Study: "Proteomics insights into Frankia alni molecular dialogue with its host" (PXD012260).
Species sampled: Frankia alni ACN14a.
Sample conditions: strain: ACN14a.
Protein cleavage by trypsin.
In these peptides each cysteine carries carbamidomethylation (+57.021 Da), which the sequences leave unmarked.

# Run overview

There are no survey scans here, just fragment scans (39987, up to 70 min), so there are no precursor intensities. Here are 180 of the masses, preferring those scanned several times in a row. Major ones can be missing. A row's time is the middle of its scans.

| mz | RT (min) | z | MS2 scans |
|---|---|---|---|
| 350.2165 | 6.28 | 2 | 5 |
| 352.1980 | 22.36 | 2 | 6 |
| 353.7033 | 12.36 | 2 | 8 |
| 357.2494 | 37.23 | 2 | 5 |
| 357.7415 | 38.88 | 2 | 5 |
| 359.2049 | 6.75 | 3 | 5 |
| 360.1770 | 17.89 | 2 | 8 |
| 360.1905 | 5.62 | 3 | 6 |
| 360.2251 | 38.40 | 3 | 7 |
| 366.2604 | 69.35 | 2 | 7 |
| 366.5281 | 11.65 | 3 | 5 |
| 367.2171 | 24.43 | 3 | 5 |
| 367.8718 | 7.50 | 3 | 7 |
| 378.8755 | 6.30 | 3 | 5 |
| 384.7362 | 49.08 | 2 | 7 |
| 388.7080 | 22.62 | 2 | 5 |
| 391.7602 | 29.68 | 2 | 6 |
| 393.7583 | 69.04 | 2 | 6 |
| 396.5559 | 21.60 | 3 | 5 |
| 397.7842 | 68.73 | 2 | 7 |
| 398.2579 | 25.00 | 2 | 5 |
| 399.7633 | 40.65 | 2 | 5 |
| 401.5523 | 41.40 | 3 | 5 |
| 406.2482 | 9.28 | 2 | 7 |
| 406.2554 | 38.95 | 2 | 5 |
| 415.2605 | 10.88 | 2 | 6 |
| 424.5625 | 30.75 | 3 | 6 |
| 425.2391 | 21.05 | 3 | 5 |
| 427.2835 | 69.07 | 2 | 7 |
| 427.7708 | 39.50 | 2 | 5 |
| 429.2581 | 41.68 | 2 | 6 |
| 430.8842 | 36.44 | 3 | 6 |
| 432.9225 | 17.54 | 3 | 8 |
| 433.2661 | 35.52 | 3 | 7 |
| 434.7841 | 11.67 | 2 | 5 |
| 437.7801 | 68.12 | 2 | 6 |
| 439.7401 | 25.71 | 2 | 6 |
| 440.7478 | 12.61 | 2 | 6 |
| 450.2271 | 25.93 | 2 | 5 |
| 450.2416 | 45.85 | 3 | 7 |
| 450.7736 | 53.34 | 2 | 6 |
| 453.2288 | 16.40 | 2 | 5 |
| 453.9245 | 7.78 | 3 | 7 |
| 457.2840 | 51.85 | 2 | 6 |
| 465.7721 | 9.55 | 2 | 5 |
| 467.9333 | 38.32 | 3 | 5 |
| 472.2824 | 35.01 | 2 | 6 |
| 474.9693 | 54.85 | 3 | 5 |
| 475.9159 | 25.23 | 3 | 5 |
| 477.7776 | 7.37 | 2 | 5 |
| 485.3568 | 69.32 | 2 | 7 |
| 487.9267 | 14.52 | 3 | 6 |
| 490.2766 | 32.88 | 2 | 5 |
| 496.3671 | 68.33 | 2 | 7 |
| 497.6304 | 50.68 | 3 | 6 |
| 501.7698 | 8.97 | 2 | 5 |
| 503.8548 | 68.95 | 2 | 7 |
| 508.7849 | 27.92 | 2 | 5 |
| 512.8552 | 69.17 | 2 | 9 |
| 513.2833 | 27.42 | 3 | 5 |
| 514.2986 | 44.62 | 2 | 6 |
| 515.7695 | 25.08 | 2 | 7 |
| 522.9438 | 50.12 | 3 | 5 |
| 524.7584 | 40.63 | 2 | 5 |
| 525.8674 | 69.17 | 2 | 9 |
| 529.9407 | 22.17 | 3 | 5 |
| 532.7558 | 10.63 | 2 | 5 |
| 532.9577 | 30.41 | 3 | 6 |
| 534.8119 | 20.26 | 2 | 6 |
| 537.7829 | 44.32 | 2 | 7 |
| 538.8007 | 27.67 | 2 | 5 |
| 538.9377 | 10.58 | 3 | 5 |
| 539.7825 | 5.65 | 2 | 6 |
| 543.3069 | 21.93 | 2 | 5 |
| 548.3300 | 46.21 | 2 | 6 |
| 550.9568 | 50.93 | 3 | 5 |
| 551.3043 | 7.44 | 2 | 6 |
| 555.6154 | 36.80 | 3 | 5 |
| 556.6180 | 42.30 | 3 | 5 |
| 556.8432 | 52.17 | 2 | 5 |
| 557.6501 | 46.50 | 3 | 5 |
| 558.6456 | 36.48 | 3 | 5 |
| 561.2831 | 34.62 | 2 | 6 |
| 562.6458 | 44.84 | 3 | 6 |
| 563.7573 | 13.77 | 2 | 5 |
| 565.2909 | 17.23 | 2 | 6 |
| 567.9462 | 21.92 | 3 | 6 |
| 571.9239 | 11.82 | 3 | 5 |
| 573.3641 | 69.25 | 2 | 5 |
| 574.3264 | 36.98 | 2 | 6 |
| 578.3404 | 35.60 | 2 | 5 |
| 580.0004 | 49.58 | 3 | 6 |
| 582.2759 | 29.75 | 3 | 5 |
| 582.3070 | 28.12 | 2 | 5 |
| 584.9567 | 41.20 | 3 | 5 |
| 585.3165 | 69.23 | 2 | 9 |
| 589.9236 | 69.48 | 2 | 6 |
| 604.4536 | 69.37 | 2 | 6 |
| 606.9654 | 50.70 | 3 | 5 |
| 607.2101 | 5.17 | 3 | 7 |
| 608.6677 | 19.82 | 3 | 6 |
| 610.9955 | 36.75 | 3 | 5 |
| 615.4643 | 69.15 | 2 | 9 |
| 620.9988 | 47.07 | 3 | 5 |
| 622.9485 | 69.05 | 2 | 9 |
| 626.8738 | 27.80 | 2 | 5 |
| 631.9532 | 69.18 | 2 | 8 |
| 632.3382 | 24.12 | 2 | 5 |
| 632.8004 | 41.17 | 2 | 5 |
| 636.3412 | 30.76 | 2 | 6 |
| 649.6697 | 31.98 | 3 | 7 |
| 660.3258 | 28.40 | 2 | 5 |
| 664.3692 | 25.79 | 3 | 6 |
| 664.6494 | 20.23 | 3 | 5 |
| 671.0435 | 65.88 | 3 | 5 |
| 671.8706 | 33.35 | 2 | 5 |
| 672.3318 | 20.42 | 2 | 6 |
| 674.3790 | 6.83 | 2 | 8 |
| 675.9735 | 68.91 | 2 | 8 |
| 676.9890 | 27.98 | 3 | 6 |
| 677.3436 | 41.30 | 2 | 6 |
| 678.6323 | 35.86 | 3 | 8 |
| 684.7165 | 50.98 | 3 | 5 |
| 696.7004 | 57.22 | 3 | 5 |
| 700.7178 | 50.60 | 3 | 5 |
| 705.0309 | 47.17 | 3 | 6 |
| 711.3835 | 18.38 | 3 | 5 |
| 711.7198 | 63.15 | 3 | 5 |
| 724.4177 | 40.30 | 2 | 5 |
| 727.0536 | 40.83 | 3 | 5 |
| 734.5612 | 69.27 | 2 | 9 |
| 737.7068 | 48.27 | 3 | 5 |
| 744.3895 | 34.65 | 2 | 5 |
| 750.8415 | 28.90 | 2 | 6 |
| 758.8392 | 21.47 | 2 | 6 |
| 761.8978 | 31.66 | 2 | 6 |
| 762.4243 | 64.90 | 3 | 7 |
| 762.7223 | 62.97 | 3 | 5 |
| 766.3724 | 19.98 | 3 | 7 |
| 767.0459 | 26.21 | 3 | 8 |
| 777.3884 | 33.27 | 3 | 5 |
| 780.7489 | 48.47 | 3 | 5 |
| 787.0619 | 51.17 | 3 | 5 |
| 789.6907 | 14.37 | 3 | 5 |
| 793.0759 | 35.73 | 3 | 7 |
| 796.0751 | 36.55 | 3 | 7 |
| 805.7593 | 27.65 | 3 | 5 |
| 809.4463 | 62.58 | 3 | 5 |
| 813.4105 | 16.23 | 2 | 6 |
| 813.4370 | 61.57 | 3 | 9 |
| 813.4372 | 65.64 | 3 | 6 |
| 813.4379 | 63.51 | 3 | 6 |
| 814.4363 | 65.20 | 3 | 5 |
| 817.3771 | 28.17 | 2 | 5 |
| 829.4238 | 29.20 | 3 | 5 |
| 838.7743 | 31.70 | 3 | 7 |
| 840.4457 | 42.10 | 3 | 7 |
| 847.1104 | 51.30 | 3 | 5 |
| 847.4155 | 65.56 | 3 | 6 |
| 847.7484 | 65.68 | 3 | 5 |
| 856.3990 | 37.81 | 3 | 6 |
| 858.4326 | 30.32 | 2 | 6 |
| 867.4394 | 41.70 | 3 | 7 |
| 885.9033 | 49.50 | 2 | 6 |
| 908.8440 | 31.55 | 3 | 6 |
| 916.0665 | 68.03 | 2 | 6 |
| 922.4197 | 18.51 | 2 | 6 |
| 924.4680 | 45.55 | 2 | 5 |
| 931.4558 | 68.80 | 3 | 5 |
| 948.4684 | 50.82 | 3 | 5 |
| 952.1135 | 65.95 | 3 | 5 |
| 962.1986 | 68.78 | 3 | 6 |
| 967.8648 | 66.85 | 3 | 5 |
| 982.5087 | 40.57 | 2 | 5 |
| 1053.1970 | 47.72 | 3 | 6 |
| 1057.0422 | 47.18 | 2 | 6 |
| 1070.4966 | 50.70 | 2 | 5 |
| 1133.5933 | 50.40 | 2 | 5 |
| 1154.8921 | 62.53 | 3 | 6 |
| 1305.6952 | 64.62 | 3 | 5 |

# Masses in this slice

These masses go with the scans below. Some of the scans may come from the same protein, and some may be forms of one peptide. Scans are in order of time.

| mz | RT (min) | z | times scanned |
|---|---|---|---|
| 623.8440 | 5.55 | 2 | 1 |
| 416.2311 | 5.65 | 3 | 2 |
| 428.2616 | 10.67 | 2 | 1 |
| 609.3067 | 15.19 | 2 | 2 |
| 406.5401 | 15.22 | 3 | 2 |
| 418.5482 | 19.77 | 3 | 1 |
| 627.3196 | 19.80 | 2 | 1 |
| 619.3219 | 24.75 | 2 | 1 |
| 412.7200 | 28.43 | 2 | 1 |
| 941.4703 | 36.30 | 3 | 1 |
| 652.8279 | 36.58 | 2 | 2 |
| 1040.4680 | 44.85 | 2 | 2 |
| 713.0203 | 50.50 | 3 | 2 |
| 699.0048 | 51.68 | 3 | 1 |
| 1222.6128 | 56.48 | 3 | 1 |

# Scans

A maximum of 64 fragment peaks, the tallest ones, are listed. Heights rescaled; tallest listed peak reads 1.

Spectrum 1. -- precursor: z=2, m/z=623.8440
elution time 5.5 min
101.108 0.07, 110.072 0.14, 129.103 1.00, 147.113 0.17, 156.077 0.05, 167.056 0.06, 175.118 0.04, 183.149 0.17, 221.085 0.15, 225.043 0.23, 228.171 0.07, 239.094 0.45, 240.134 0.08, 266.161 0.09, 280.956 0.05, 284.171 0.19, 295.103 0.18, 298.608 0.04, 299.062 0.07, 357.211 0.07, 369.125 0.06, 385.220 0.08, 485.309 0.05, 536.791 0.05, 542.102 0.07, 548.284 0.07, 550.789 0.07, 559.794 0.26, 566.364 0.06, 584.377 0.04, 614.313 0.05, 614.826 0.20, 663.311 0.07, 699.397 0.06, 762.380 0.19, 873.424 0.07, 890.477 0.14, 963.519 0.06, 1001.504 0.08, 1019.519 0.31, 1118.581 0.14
Proposed sequence: KVEKVDYTHK, 99%
From: Elongation factor G (fusA, Q0RRS4)
Fragment matches:
a1: 101.108
Imm-H: 110.072
y1-H2O: 129.103
y1: 147.113
b2: 228.171
y2-H2O: 266.161
y2: 284.171
b3: 357.211
y3: 385.220
b4: 485.309
y4: 548.284
b9²⁺: 550.789
y9²⁺: 559.794
b5-H2O: 566.364
b5: 584.377
y5: 663.311
b6: 699.397
y6: 762.380
y7: 890.477
b8: 963.519
y8-H2O: 1001.504
y8: 1019.519
y9: 1118.581

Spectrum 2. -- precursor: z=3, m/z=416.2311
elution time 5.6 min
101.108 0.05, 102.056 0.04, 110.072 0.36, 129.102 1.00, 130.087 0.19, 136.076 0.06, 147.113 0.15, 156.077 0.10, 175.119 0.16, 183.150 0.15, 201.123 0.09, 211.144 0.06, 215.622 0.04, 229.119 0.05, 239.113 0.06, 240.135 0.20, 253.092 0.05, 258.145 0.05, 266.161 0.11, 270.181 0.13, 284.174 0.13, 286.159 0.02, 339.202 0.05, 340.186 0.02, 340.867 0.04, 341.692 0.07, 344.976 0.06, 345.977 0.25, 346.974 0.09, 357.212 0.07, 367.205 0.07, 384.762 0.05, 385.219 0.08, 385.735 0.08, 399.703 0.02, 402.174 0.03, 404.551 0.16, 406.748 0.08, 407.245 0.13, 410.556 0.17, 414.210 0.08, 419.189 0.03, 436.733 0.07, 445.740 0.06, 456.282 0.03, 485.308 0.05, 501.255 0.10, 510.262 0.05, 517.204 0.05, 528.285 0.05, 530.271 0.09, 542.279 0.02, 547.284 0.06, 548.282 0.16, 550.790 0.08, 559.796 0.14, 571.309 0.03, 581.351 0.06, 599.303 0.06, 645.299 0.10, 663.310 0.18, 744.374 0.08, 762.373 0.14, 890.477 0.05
Same neutral mass as scan 1, in a different charge state and at about the same time. Recurring here: that scan's y1, y2, y3, y4, y5, y6, y7 and y9²⁺.
Proposed sequence: KVEKVDYTHK, 99%
From: Elongation factor G (fusA, Q0RRS4)
Fragment matches:
a1: 101.108
Imm-E: 102.056
Imm-H: 110.072
y1-H2O: 129.102
y1-NH3: 130.087
Imm-Y: 136.076
y1: 147.113
internal-VE-CO: 201.123
b2-NH3: 211.144
internal-VE: 229.119
internal-TH: 239.113
internal-EK-H2O: 240.135
internal-EK: 258.145
y2-H2O: 266.161
y2: 284.174
b3-H2O: 339.202
b3-NH3: 340.186
b6-NH3²⁺: 341.692
b3: 357.212
y3-H2O: 367.205
y3: 385.219
internal-YTH: 402.174
p-NH3³⁺: 410.556
y7-H2O²⁺: 436.733
y7²⁺: 445.740
internal-VEKV: 456.282
b4: 485.308
y8-H2O²⁺: 501.255
y8²⁺: 510.262
internal-DYTH: 517.204
y4-H2O: 530.271
b9-NH3²⁺: 542.279
y4: 548.282
b9²⁺: 550.790
y9²⁺: 559.796
y5-H2O: 645.299
y5: 663.310
y6-H2O: 744.374
y6: 762.373
y7: 890.477

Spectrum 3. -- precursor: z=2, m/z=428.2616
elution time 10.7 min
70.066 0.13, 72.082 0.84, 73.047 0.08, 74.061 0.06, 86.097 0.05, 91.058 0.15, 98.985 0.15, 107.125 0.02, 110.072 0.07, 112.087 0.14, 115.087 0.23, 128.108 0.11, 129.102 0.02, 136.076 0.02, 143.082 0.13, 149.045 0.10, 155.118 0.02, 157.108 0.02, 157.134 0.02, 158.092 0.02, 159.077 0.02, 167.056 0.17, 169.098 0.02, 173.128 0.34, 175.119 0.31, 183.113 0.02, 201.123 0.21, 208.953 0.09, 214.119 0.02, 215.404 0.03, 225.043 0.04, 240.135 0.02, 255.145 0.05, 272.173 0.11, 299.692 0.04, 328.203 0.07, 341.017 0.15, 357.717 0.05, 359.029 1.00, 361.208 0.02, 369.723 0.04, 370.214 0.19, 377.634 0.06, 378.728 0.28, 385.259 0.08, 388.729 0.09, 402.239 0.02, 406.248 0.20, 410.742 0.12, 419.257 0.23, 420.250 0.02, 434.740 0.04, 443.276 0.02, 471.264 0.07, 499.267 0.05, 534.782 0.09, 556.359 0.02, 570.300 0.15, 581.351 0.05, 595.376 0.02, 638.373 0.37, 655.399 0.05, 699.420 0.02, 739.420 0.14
Proposed sequence: VTGGRIPR, 99%
From: Elongation factor G (fusA, Q0RRS4)
Fragment matches:
Imm-P: 70.066
Imm-V: 72.082
Imm-T: 74.061
Imm-L/I: 86.097
Imm-R-NH3: 112.087
y1-H2O: 157.108
y1-NH3: 158.092
internal-TG: 159.077
a2: 173.128
y1: 175.119
b2-H2O: 183.113
b2: 201.123
b3-H2O: 240.135
y2-NH3: 255.145
y2: 272.173
y5²⁺: 299.692
y6²⁺: 328.203
y7-H2O²⁺: 369.723
y7-NH3²⁺: 370.214
y7²⁺: 378.728
y3: 385.259
p-H2O²⁺: 419.257
b5: 471.264
y5-NH3: 581.351
y6-NH3: 638.373
y6: 655.399
y7-NH3: 739.420

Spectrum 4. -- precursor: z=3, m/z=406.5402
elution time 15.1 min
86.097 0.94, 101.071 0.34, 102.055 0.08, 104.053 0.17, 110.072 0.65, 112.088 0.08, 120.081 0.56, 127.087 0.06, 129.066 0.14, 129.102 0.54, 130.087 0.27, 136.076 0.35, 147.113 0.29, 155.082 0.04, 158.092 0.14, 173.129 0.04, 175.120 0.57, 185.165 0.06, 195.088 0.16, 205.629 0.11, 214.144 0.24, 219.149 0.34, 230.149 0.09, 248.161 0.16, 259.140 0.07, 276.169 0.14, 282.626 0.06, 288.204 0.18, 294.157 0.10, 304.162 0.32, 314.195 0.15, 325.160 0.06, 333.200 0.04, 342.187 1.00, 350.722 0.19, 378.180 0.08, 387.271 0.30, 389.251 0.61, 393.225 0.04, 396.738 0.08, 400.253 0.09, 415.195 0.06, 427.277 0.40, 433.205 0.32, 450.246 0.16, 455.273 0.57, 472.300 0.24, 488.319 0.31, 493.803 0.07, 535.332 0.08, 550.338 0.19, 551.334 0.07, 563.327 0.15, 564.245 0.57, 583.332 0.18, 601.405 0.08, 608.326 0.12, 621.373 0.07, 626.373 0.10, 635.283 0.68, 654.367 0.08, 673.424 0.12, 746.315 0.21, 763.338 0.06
Proposed sequence: RGQIQAMEER, 99%
From: Elongation factor G (fusA, Q0RRS4)
Fragment matches:
Imm-L/I: 86.097
Imm-Q: 101.071
Imm-E: 102.055
Imm-M: 104.053
Imm-R-NH3: 112.088
y1-NH3: 158.092
y1: 175.120
y4²⁺: 282.626
y2: 304.162
a3: 314.195
b3-NH3: 325.160
b3: 342.187
y3-H2O: 415.195
a4: 427.277
y3: 433.205
b4: 455.273
y4: 564.245
b5: 583.332
a6: 626.373
y5: 635.283
b6: 654.367
y6-NH3: 746.315
y6: 763.338

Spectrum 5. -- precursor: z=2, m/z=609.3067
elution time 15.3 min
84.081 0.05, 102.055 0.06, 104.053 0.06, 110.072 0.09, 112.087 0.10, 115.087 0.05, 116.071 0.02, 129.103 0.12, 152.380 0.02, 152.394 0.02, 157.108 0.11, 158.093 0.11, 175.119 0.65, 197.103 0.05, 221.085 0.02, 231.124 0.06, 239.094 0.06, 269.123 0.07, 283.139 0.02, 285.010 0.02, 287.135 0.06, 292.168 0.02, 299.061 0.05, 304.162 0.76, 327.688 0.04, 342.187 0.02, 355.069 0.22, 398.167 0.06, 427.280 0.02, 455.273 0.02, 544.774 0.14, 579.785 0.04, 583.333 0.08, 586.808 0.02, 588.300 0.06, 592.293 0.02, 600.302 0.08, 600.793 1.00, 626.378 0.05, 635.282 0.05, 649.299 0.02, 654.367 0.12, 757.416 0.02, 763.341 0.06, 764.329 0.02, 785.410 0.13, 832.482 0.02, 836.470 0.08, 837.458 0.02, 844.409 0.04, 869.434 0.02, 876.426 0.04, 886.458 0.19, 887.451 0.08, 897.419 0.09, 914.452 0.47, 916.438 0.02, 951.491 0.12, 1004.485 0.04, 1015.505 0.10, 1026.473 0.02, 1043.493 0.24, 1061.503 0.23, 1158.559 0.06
The same neutral mass as scan 4, in a different charge state and at about the same time. Shared peaks include that scan's b3, b4, b5, b6, y1, y2, y5 and y6.
Proposed sequence: RGQIQAMEER, 99%
From: Elongation factor G (fusA, Q0RRS4)
Fragment matches:
Imm-E: 102.055
Imm-M: 104.053
Imm-R-NH3: 112.087
y1-H2O: 157.108
y1-NH3: 158.093
y1: 175.119
b2-NH3: 197.103
y2-NH3: 287.135
b5²⁺: 292.168
y2: 304.162
b6²⁺: 327.688
b3: 342.187
a4: 427.280
b4: 455.273
b5: 583.333
p-H2O²⁺: 600.302
p-NH3²⁺: 600.793
a6: 626.378
y5: 635.282
b6: 654.367
a7: 757.416
y6: 763.341
b7: 785.410
y7: 876.426
a8: 886.458
b8-NH3: 897.419
b8: 914.452
y8: 1004.485
a9: 1015.505
b9-NH3: 1026.473
b9: 1043.493
y9: 1061.503

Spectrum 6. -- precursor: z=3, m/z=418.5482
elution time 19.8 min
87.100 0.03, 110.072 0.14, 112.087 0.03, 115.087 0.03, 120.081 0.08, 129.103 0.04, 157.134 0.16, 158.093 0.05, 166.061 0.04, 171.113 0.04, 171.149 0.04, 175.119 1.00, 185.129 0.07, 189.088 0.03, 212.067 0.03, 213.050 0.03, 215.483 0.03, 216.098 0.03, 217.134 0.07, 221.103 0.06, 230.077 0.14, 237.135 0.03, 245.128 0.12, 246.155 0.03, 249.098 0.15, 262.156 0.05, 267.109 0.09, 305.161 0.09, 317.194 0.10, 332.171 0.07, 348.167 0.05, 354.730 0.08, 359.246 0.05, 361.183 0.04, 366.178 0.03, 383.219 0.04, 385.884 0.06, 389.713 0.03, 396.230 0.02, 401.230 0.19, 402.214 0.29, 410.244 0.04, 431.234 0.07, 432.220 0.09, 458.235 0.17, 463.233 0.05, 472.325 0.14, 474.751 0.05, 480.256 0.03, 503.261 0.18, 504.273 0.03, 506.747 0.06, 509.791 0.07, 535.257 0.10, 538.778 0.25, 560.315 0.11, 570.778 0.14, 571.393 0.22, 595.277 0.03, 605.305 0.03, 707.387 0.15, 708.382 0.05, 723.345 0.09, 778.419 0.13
Proposed sequence: IAGSM(+15.99)AFKDAAR, 99%
From: Elongation factor G (fusA, Q0RRS4)
Fragment matches:
Imm-R-NH3: 112.087
Imm-F: 120.081
a2: 157.134
y1-NH3: 158.093
y1: 175.119
b2: 185.129
internal-AGS: 216.098
y2: 246.155
y3: 317.194
y7²⁺: 389.713
y8-CH4SO²⁺: 431.234
y4: 432.220
y8²⁺: 463.233
y9-CH4SO²⁺: 474.751
y10-CH4SO²⁺: 503.261
y9²⁺: 506.747
y10²⁺: 535.257
y11-CH4SO²⁺: 538.778
y5: 560.315
y11²⁺: 570.778
y6: 707.387
y7: 778.419

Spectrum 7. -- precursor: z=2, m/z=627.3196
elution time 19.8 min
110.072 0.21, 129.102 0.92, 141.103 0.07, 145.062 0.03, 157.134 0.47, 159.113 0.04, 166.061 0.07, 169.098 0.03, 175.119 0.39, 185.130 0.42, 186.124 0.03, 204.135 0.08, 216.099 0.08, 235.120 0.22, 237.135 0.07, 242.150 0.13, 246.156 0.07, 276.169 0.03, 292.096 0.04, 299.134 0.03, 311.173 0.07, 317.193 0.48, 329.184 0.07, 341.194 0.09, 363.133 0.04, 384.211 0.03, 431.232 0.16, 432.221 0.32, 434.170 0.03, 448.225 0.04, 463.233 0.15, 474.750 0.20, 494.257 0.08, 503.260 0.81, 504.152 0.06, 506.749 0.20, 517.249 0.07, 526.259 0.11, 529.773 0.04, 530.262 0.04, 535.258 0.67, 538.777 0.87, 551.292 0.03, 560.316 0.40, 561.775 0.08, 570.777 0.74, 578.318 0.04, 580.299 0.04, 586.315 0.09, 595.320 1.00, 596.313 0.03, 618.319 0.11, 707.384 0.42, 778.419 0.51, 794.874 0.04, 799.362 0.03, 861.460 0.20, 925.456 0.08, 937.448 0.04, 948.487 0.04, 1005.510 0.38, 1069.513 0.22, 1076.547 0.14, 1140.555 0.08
The same neutral mass as scan 6, in a different charge state and at about the same time. The peaks in common include scan 6's y4, y5, y6, y7, y8²⁺, y9²⁺, y10²⁺ and y11²⁺.
Proposed sequence: IAGSM(+15.99)AFKDAAR, 99%
From: Elongation factor G (fusA, Q0RRS4)
Fragment matches:
internal-GS: 145.062
a2: 157.134
y1: 175.119
b2: 185.130
internal-AGS: 216.099
b3: 242.150
y2: 246.156
internal-FK: 276.169
internal-GSM(+15.99): 292.096
b4-H2O: 311.173
y3: 317.193
b4: 329.184
internal-AGSM(+15.99): 363.133
y8-CH4SO²⁺: 431.232
y4: 432.221
y8²⁺: 463.233
y9-CH4SO²⁺: 474.750
y10-CH4SO²⁺: 503.260
y9²⁺: 506.749
y10-H2O²⁺: 526.259
y10²⁺: 535.258
y11-CH4SO²⁺: 538.777
y5: 560.316
y11-H2O²⁺: 561.775
y11²⁺: 570.777
p-CH4SO²⁺: 595.320
p-H2O²⁺: 618.319
y6: 707.384
y7: 778.419
y8-CH4SO: 861.460
y8: 925.456
b9: 937.448
y9-CH4SO: 948.487
y10-CH4SO: 1005.510
y10: 1069.513
y11-CH4SO: 1076.547
y11: 1140.555

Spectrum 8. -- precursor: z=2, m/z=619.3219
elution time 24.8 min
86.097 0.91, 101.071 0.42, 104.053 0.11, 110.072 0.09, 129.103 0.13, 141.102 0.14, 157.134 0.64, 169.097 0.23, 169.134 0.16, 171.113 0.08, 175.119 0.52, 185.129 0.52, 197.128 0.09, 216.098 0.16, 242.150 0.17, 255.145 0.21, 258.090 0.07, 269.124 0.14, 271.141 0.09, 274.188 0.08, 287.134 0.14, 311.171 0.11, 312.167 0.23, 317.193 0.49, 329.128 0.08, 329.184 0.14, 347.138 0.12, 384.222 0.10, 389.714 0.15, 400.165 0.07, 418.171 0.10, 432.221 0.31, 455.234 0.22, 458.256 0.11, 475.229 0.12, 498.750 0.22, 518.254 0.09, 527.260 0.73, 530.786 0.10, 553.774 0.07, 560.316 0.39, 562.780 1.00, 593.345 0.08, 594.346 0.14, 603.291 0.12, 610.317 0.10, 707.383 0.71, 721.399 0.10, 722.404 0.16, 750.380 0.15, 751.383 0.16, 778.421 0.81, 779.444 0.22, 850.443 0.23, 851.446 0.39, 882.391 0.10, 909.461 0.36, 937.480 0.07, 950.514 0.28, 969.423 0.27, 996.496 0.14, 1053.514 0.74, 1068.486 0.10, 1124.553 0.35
Against scan 6, the neutral mass is about 15.99 Da lighter. Shared peaks include scan 6's b2, y1, y3, y4, y5, y6, y7 and y7²⁺. Shifted by that mass, divided by the ion's charge: scan 6's y8²⁺ to 455.234, y9²⁺ to 498.750, y10²⁺ to 527.260, y11²⁺ to 562.780.
Proposed sequence: IAGSMAFKDAAR, 99%
From: Elongation factor G (fusA, Q0RRS4)
Fragment matches:
Imm-L/I: 86.097
Imm-M: 104.053
a2: 157.134
y1: 175.119
b2: 185.129
internal-AGS: 216.098
b3: 242.150
b4-H2O: 311.171
y3: 317.193
b4: 329.184
internal-AGSM: 347.138
y7²⁺: 389.714
y4: 432.221
y8²⁺: 455.234
y9²⁺: 498.750
y10-H2O²⁺: 518.254
y10²⁺: 527.260
y11-H2O²⁺: 553.774
y5: 560.316
y11²⁺: 562.780
p-H2O²⁺: 610.317
y6: 707.383
y7: 778.421
y8: 909.461
y9: 996.496
y10: 1053.514
y11: 1124.553
Looks chimeric with: ASQVEQGYVVR, charge 2, m/z 618.32; its peaks: y2 274.188, b3 287.134, y5 593.345, y6 721.399, y7 850.443

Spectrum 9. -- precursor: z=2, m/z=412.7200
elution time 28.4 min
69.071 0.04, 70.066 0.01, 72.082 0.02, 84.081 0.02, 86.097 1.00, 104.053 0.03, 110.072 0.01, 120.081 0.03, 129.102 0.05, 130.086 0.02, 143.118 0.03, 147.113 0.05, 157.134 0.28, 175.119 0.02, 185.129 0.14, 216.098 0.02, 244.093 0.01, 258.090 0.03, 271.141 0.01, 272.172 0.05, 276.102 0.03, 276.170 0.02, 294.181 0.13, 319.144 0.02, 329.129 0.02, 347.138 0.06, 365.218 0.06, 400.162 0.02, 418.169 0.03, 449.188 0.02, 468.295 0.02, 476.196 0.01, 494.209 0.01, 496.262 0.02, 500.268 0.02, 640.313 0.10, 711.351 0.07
Compared with scan 8, the neutral mass is about 413.20 Da lighter. Recurring here: scan 8's b2. Moved by the same mass: that scan's y5 to 147.113 (y1 here), y6 to 294.181 (y2 here), y7 to 365.218 (y3 here), y8 to 496.262 (y4 here), y10 to 640.313 (y6 here).
Proposed sequence: IAGSMAFK, 99%
From: Elongation factor G (fusA, Q0RRS4)
Fragment matches:
Imm-K-NH3: 84.081
Imm-L/I: 86.097
Imm-M: 104.053
Imm-F: 120.081
y1-H2O: 129.102
y1-NH3: 130.086
y1: 147.113
a2: 157.134
b2: 185.129
internal-AGS: 216.098
internal-GSM-H2O: 258.090
internal-GSM: 276.102
y2-H2O: 276.170
y2: 294.181
internal-AGSM: 347.138
y3: 365.218
y4: 496.262
y6: 640.313
y7: 711.351

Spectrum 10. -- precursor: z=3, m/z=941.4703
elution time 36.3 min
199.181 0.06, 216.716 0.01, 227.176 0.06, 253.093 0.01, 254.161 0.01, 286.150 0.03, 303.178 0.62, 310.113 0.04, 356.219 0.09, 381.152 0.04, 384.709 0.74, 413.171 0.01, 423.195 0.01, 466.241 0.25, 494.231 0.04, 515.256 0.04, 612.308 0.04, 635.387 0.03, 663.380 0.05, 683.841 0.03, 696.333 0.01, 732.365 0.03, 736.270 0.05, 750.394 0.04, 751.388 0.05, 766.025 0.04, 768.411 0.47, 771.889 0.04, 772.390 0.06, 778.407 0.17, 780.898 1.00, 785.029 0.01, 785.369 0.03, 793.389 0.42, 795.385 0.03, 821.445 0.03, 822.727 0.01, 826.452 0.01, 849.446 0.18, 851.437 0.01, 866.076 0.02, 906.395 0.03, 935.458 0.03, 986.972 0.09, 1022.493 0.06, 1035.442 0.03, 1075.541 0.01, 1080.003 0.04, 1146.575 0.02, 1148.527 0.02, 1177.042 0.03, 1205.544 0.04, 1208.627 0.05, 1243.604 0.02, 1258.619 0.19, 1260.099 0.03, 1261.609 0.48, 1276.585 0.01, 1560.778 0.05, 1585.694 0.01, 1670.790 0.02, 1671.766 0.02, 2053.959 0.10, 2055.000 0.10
Proposed sequence: unknown

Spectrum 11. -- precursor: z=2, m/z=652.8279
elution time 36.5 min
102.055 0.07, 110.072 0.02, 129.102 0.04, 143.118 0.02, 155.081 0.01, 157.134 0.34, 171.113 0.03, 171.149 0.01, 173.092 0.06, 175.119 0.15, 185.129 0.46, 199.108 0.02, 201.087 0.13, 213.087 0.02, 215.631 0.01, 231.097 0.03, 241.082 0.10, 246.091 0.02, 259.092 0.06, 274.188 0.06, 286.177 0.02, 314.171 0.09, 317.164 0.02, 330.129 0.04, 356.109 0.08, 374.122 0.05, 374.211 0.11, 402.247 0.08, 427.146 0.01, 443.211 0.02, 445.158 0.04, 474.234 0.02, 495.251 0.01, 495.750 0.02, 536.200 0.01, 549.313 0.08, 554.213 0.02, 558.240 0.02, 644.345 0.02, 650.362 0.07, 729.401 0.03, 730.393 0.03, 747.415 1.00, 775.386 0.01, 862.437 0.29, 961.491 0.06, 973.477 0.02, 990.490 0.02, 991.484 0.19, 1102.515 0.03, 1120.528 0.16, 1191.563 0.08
Proposed sequence: LAEEDPTFQVR, 99%
From: Elongation factor G (fusA, Q0RRS4)
Fragment matches:
Imm-E: 102.055
a2: 157.134
internal-PT-CO: 171.113
internal-AE-CO: 173.092
y1: 175.119
b2: 185.129
internal-PT: 199.108
internal-AE: 201.087
internal-DP: 213.087
internal-EE-CO: 231.097
internal-EE-H2O: 241.082
internal-EE: 259.092
y2: 274.188
a3: 286.177
b3: 314.171
internal-AEE: 330.129
internal-EED-H2O: 356.109
internal-EED: 374.122
y6²⁺: 374.211
y3: 402.247
b4: 443.211
internal-AEED: 445.158
internal-PTFQ: 474.234
y4: 549.313
b5: 558.240
y5: 650.362
y6-H2O: 729.401
y6-NH3: 730.393
y6: 747.415
y7: 862.437
y8-H2O: 973.477
y8: 991.484
y9-H2O: 1102.515
y9: 1120.528
y10: 1191.563

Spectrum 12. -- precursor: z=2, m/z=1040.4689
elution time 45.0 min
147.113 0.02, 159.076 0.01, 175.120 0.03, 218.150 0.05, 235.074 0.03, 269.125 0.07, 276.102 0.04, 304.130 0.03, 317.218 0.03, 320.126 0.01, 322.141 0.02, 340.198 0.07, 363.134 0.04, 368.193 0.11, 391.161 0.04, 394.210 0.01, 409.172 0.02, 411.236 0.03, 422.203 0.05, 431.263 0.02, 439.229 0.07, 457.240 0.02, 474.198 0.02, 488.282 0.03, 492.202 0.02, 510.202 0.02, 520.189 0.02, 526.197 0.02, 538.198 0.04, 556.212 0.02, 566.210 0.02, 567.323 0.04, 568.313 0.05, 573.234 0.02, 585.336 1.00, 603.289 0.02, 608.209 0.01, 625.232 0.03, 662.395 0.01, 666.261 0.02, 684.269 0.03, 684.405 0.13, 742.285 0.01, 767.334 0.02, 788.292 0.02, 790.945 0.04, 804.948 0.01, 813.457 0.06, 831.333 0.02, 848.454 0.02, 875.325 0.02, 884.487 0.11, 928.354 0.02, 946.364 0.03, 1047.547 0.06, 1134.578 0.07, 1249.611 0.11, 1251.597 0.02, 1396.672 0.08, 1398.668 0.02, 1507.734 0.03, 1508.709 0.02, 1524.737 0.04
Proposed sequence: ASYSM(+15.99)QFDSYAEVPGNVAK, 99%
From: Elongation factor G (fusA, Q0RRS4)
Fragment matches:
y1: 147.113
b2: 159.076
y2: 218.150
internal-SM(+15.99): 235.074
internal-PGN: 269.125
internal-M(+15.99)Q: 276.102
b3-H2O: 304.130
y3: 317.218
b3: 322.141
internal-SM(+15.99)Q: 363.134
internal-VPGN: 368.193
b4-H2O: 391.161
b4: 409.172
y4: 431.263
internal-PGNVA: 439.229
y5: 488.282
internal-SM(+15.99)QF: 510.202
internal-YSM(+15.99)Q: 526.197
b5-H2O: 538.198
b5: 556.212
y6-NH3: 568.313
y6: 585.336
b6-H2O: 666.261
b6: 684.269
y7: 684.405
b7-CH4SO: 767.334
y8: 813.457
b7: 831.333
y9: 884.487
b8-H2O: 928.354
b8: 946.364
y10: 1047.547
y11: 1134.578
y12: 1249.611
y13: 1396.672
y14: 1524.737

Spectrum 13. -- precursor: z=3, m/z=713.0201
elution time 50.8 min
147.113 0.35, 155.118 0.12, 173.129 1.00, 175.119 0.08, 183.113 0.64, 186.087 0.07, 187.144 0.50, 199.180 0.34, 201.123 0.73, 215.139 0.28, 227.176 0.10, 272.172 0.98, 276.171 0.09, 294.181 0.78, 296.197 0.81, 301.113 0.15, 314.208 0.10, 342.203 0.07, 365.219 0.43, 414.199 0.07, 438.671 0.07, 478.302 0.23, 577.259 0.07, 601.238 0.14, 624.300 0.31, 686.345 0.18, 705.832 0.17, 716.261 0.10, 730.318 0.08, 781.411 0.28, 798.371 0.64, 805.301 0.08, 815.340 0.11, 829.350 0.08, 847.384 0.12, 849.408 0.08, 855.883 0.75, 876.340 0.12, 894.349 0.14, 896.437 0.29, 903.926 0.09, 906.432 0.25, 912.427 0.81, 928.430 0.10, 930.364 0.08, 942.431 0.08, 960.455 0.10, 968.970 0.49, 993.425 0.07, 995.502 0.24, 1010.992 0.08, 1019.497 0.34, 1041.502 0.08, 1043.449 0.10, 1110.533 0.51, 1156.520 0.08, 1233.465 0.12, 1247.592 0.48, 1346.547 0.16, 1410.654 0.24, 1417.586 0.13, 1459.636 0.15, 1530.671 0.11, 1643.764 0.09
Proposed sequence: VTLLDGQYHDVDSSELAFK, 99%
From: Elongation factor G (fusA, Q0RRS4)
Fragment matches:
y1: 147.113
a2: 173.129
y3²⁺: 183.113
internal-GQ: 186.087
internal-TL-CO: 187.144
internal-LL-CO: 199.180
b2: 201.123
internal-TL: 215.139
internal-LL: 227.176
y2-H2O: 276.171
y2: 294.181
b3-H2O: 296.197
internal-DGQ: 301.113
b3: 314.208
internal-LLD: 342.203
y3: 365.219
internal-LDGQ: 414.199
y4: 478.302
y11²⁺: 624.300
y12²⁺: 705.832
y7: 781.411
y14²⁺: 798.371
y15²⁺: 855.883
y8: 896.437
y16²⁺: 912.427
y17-NH3²⁺: 960.455
y17²⁺: 968.970
y9: 995.502
y18²⁺: 1019.497
y10: 1110.533
y11: 1247.592
y12: 1410.654
Looks chimeric with: TPDSDGYSAVQLGYGEIDPR, charge 3, m/z 714.00; its peaks: y1 175.119, y2 272.172, y6 686.345, y7 849.408, b9 894.349, y8 906.432

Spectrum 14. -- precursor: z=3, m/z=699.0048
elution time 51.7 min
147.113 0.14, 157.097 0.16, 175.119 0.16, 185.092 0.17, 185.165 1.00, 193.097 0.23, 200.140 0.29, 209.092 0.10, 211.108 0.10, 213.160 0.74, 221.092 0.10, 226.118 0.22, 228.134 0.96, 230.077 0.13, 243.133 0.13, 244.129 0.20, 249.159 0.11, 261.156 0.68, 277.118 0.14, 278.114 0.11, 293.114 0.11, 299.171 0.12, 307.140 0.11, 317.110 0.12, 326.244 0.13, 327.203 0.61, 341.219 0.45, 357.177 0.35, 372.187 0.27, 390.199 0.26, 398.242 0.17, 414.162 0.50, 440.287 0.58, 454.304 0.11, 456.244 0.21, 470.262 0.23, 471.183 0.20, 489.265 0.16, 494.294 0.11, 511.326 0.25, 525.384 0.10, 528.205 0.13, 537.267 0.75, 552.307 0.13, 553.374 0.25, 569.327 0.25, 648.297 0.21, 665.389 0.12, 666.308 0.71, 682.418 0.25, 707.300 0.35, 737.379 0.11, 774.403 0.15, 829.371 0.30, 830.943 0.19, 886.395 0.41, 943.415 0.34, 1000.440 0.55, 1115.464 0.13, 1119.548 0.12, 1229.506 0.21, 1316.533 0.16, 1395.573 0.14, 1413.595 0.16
Proposed sequence: VIINLEPSGGDGGGYEFENK, 99%
From: Elongation factor G (fusA, Q0RRS4)
Fragment matches:
y1: 147.113
internal-PS-CO: 157.097
internal-PS: 185.092
a2: 185.165
internal-GY-CO: 193.097
internal-IN-CO: 200.140
b2: 213.160
internal-GY: 221.092
internal-IN: 228.134
internal-GGD: 230.077
internal-LE: 243.133
y2-NH3: 244.129
y2: 261.156
internal-EF: 277.118
internal-GGY: 278.114
internal-YE: 293.114
internal-SGGD: 317.110
b3: 326.244
internal-IIN: 341.219
internal-NLE: 357.177
y3-H2O: 372.187
y3: 390.199
internal-PSGGD: 414.162
b4: 440.287
internal-IINL: 454.304
internal-INLE: 470.262
internal-PSGGDG: 471.183
y4: 537.267
b5: 553.374
y5-H2O: 648.297
b6-NH3: 665.389
y5: 666.308
b6: 682.418
y14²⁺: 707.300
y6: 829.371
y7: 886.395
y8: 943.415
y9: 1000.440
y10: 1115.464
y12: 1229.506
y13: 1316.533
y14-H2O: 1395.573
y14: 1413.595

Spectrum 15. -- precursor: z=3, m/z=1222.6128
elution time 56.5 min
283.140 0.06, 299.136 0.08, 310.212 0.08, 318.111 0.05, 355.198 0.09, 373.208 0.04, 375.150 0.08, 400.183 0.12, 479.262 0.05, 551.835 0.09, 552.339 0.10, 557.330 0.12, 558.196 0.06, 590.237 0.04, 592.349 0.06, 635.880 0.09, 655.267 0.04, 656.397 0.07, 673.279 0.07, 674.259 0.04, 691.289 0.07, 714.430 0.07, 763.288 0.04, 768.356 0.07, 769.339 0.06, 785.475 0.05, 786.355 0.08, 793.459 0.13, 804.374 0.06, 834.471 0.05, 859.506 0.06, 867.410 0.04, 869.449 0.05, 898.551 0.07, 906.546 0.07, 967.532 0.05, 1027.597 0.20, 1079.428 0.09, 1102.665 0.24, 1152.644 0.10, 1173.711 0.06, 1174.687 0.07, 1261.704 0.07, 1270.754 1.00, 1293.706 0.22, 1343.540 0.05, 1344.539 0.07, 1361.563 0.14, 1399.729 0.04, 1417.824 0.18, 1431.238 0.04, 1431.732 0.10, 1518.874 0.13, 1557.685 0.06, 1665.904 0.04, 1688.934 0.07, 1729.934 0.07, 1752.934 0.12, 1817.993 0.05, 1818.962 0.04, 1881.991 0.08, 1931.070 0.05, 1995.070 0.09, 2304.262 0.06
Proposed sequence: NTTTGDTLCDPNAPVILESM(+15.99)TFPAPVIHVAIEPK isolated at M+1, 99%
From: Elongation factor G (fusA, Q0RRS4)
Fragment matches:
internal-PNA: 283.140
b3-H2O: 299.136
internal-PVI: 310.212
y3-H2O: 355.198
y3: 373.208
internal-TTGD: 375.150
b4-H2O: 400.183
internal-PNAPV: 479.262
y10²⁺: 551.835
internal-PVILE: 552.339
y5: 557.330
b6: 590.237
internal-PNAPVI: 592.349
y12²⁺: 635.880
y6: 656.397
b7-H2O: 673.279
b7-NH3: 674.259
b7: 691.289
b8-H2O: 786.355
y7: 793.459
b8: 804.374
y8: 906.546
b10: 1079.428
y10: 1102.665
y21²⁺: 1152.644
y11: 1173.711
y24-CH4SO²⁺: 1261.704
y12: 1270.754
y24²⁺: 1293.706
b13-H2O: 1343.540
b13-NH3: 1344.539
b13: 1361.563
y13: 1417.824
y26²⁺: 1431.238
y26²⁺ M+1: 1431.732
y14: 1518.874
b15: 1557.685
y15: 1665.904
y16-CH4SO: 1688.934
y16: 1752.934
y17-CH4SO: 1817.993
y17: 1881.991
y18-CH4SO: 1931.070
y18: 1995.070
y21: 2304.262

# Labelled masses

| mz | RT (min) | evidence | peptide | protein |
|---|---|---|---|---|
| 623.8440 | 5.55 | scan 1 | KVEKVDYTHK | fusA |
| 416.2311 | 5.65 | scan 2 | KVEKVDYTHK | fusA |
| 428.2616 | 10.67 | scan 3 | VTGGRIPR | fusA |
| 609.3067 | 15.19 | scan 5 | RGQIQAMEER | fusA |
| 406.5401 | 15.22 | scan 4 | RGQIQAMEER | fusA |
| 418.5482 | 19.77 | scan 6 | IAGSM(+15.99)AFKDAAR | fusA |
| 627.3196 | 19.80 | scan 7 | IAGSM(+15.99)AFKDAAR | fusA |
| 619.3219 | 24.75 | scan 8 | IAGSMAFKDAAR | fusA |
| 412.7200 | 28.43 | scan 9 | IAGSMAFK | fusA |
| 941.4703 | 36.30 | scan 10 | no label | - |
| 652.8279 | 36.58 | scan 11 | LAEEDPTFQVR | fusA |
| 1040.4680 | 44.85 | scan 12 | ASYSM(+15.99)QFDSYAEVPGNVAK | fusA |
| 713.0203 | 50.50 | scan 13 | VTLLDGQYHDVDSSELAFK | fusA |
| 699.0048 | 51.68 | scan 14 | VIINLEPSGGDGGGYEFENK | fusA |
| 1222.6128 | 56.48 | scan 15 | NTTTGDTLCDPNAPVILESM(+15.99)TFPAPVIHVAIEPK isolated at M+1 | fusA |

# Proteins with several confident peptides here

- Scans 1, 2, 3, 4, 5, 6, 7, 8, 9, 11, 12, 13, 14 and 15: 10 peptides of Elongation factor G (fusA, Q0RRS4). These scans cover residues 385-418, 433-443, 492-501, 513-540, 569-599, 632-641 and 671-689 of its 698 residues.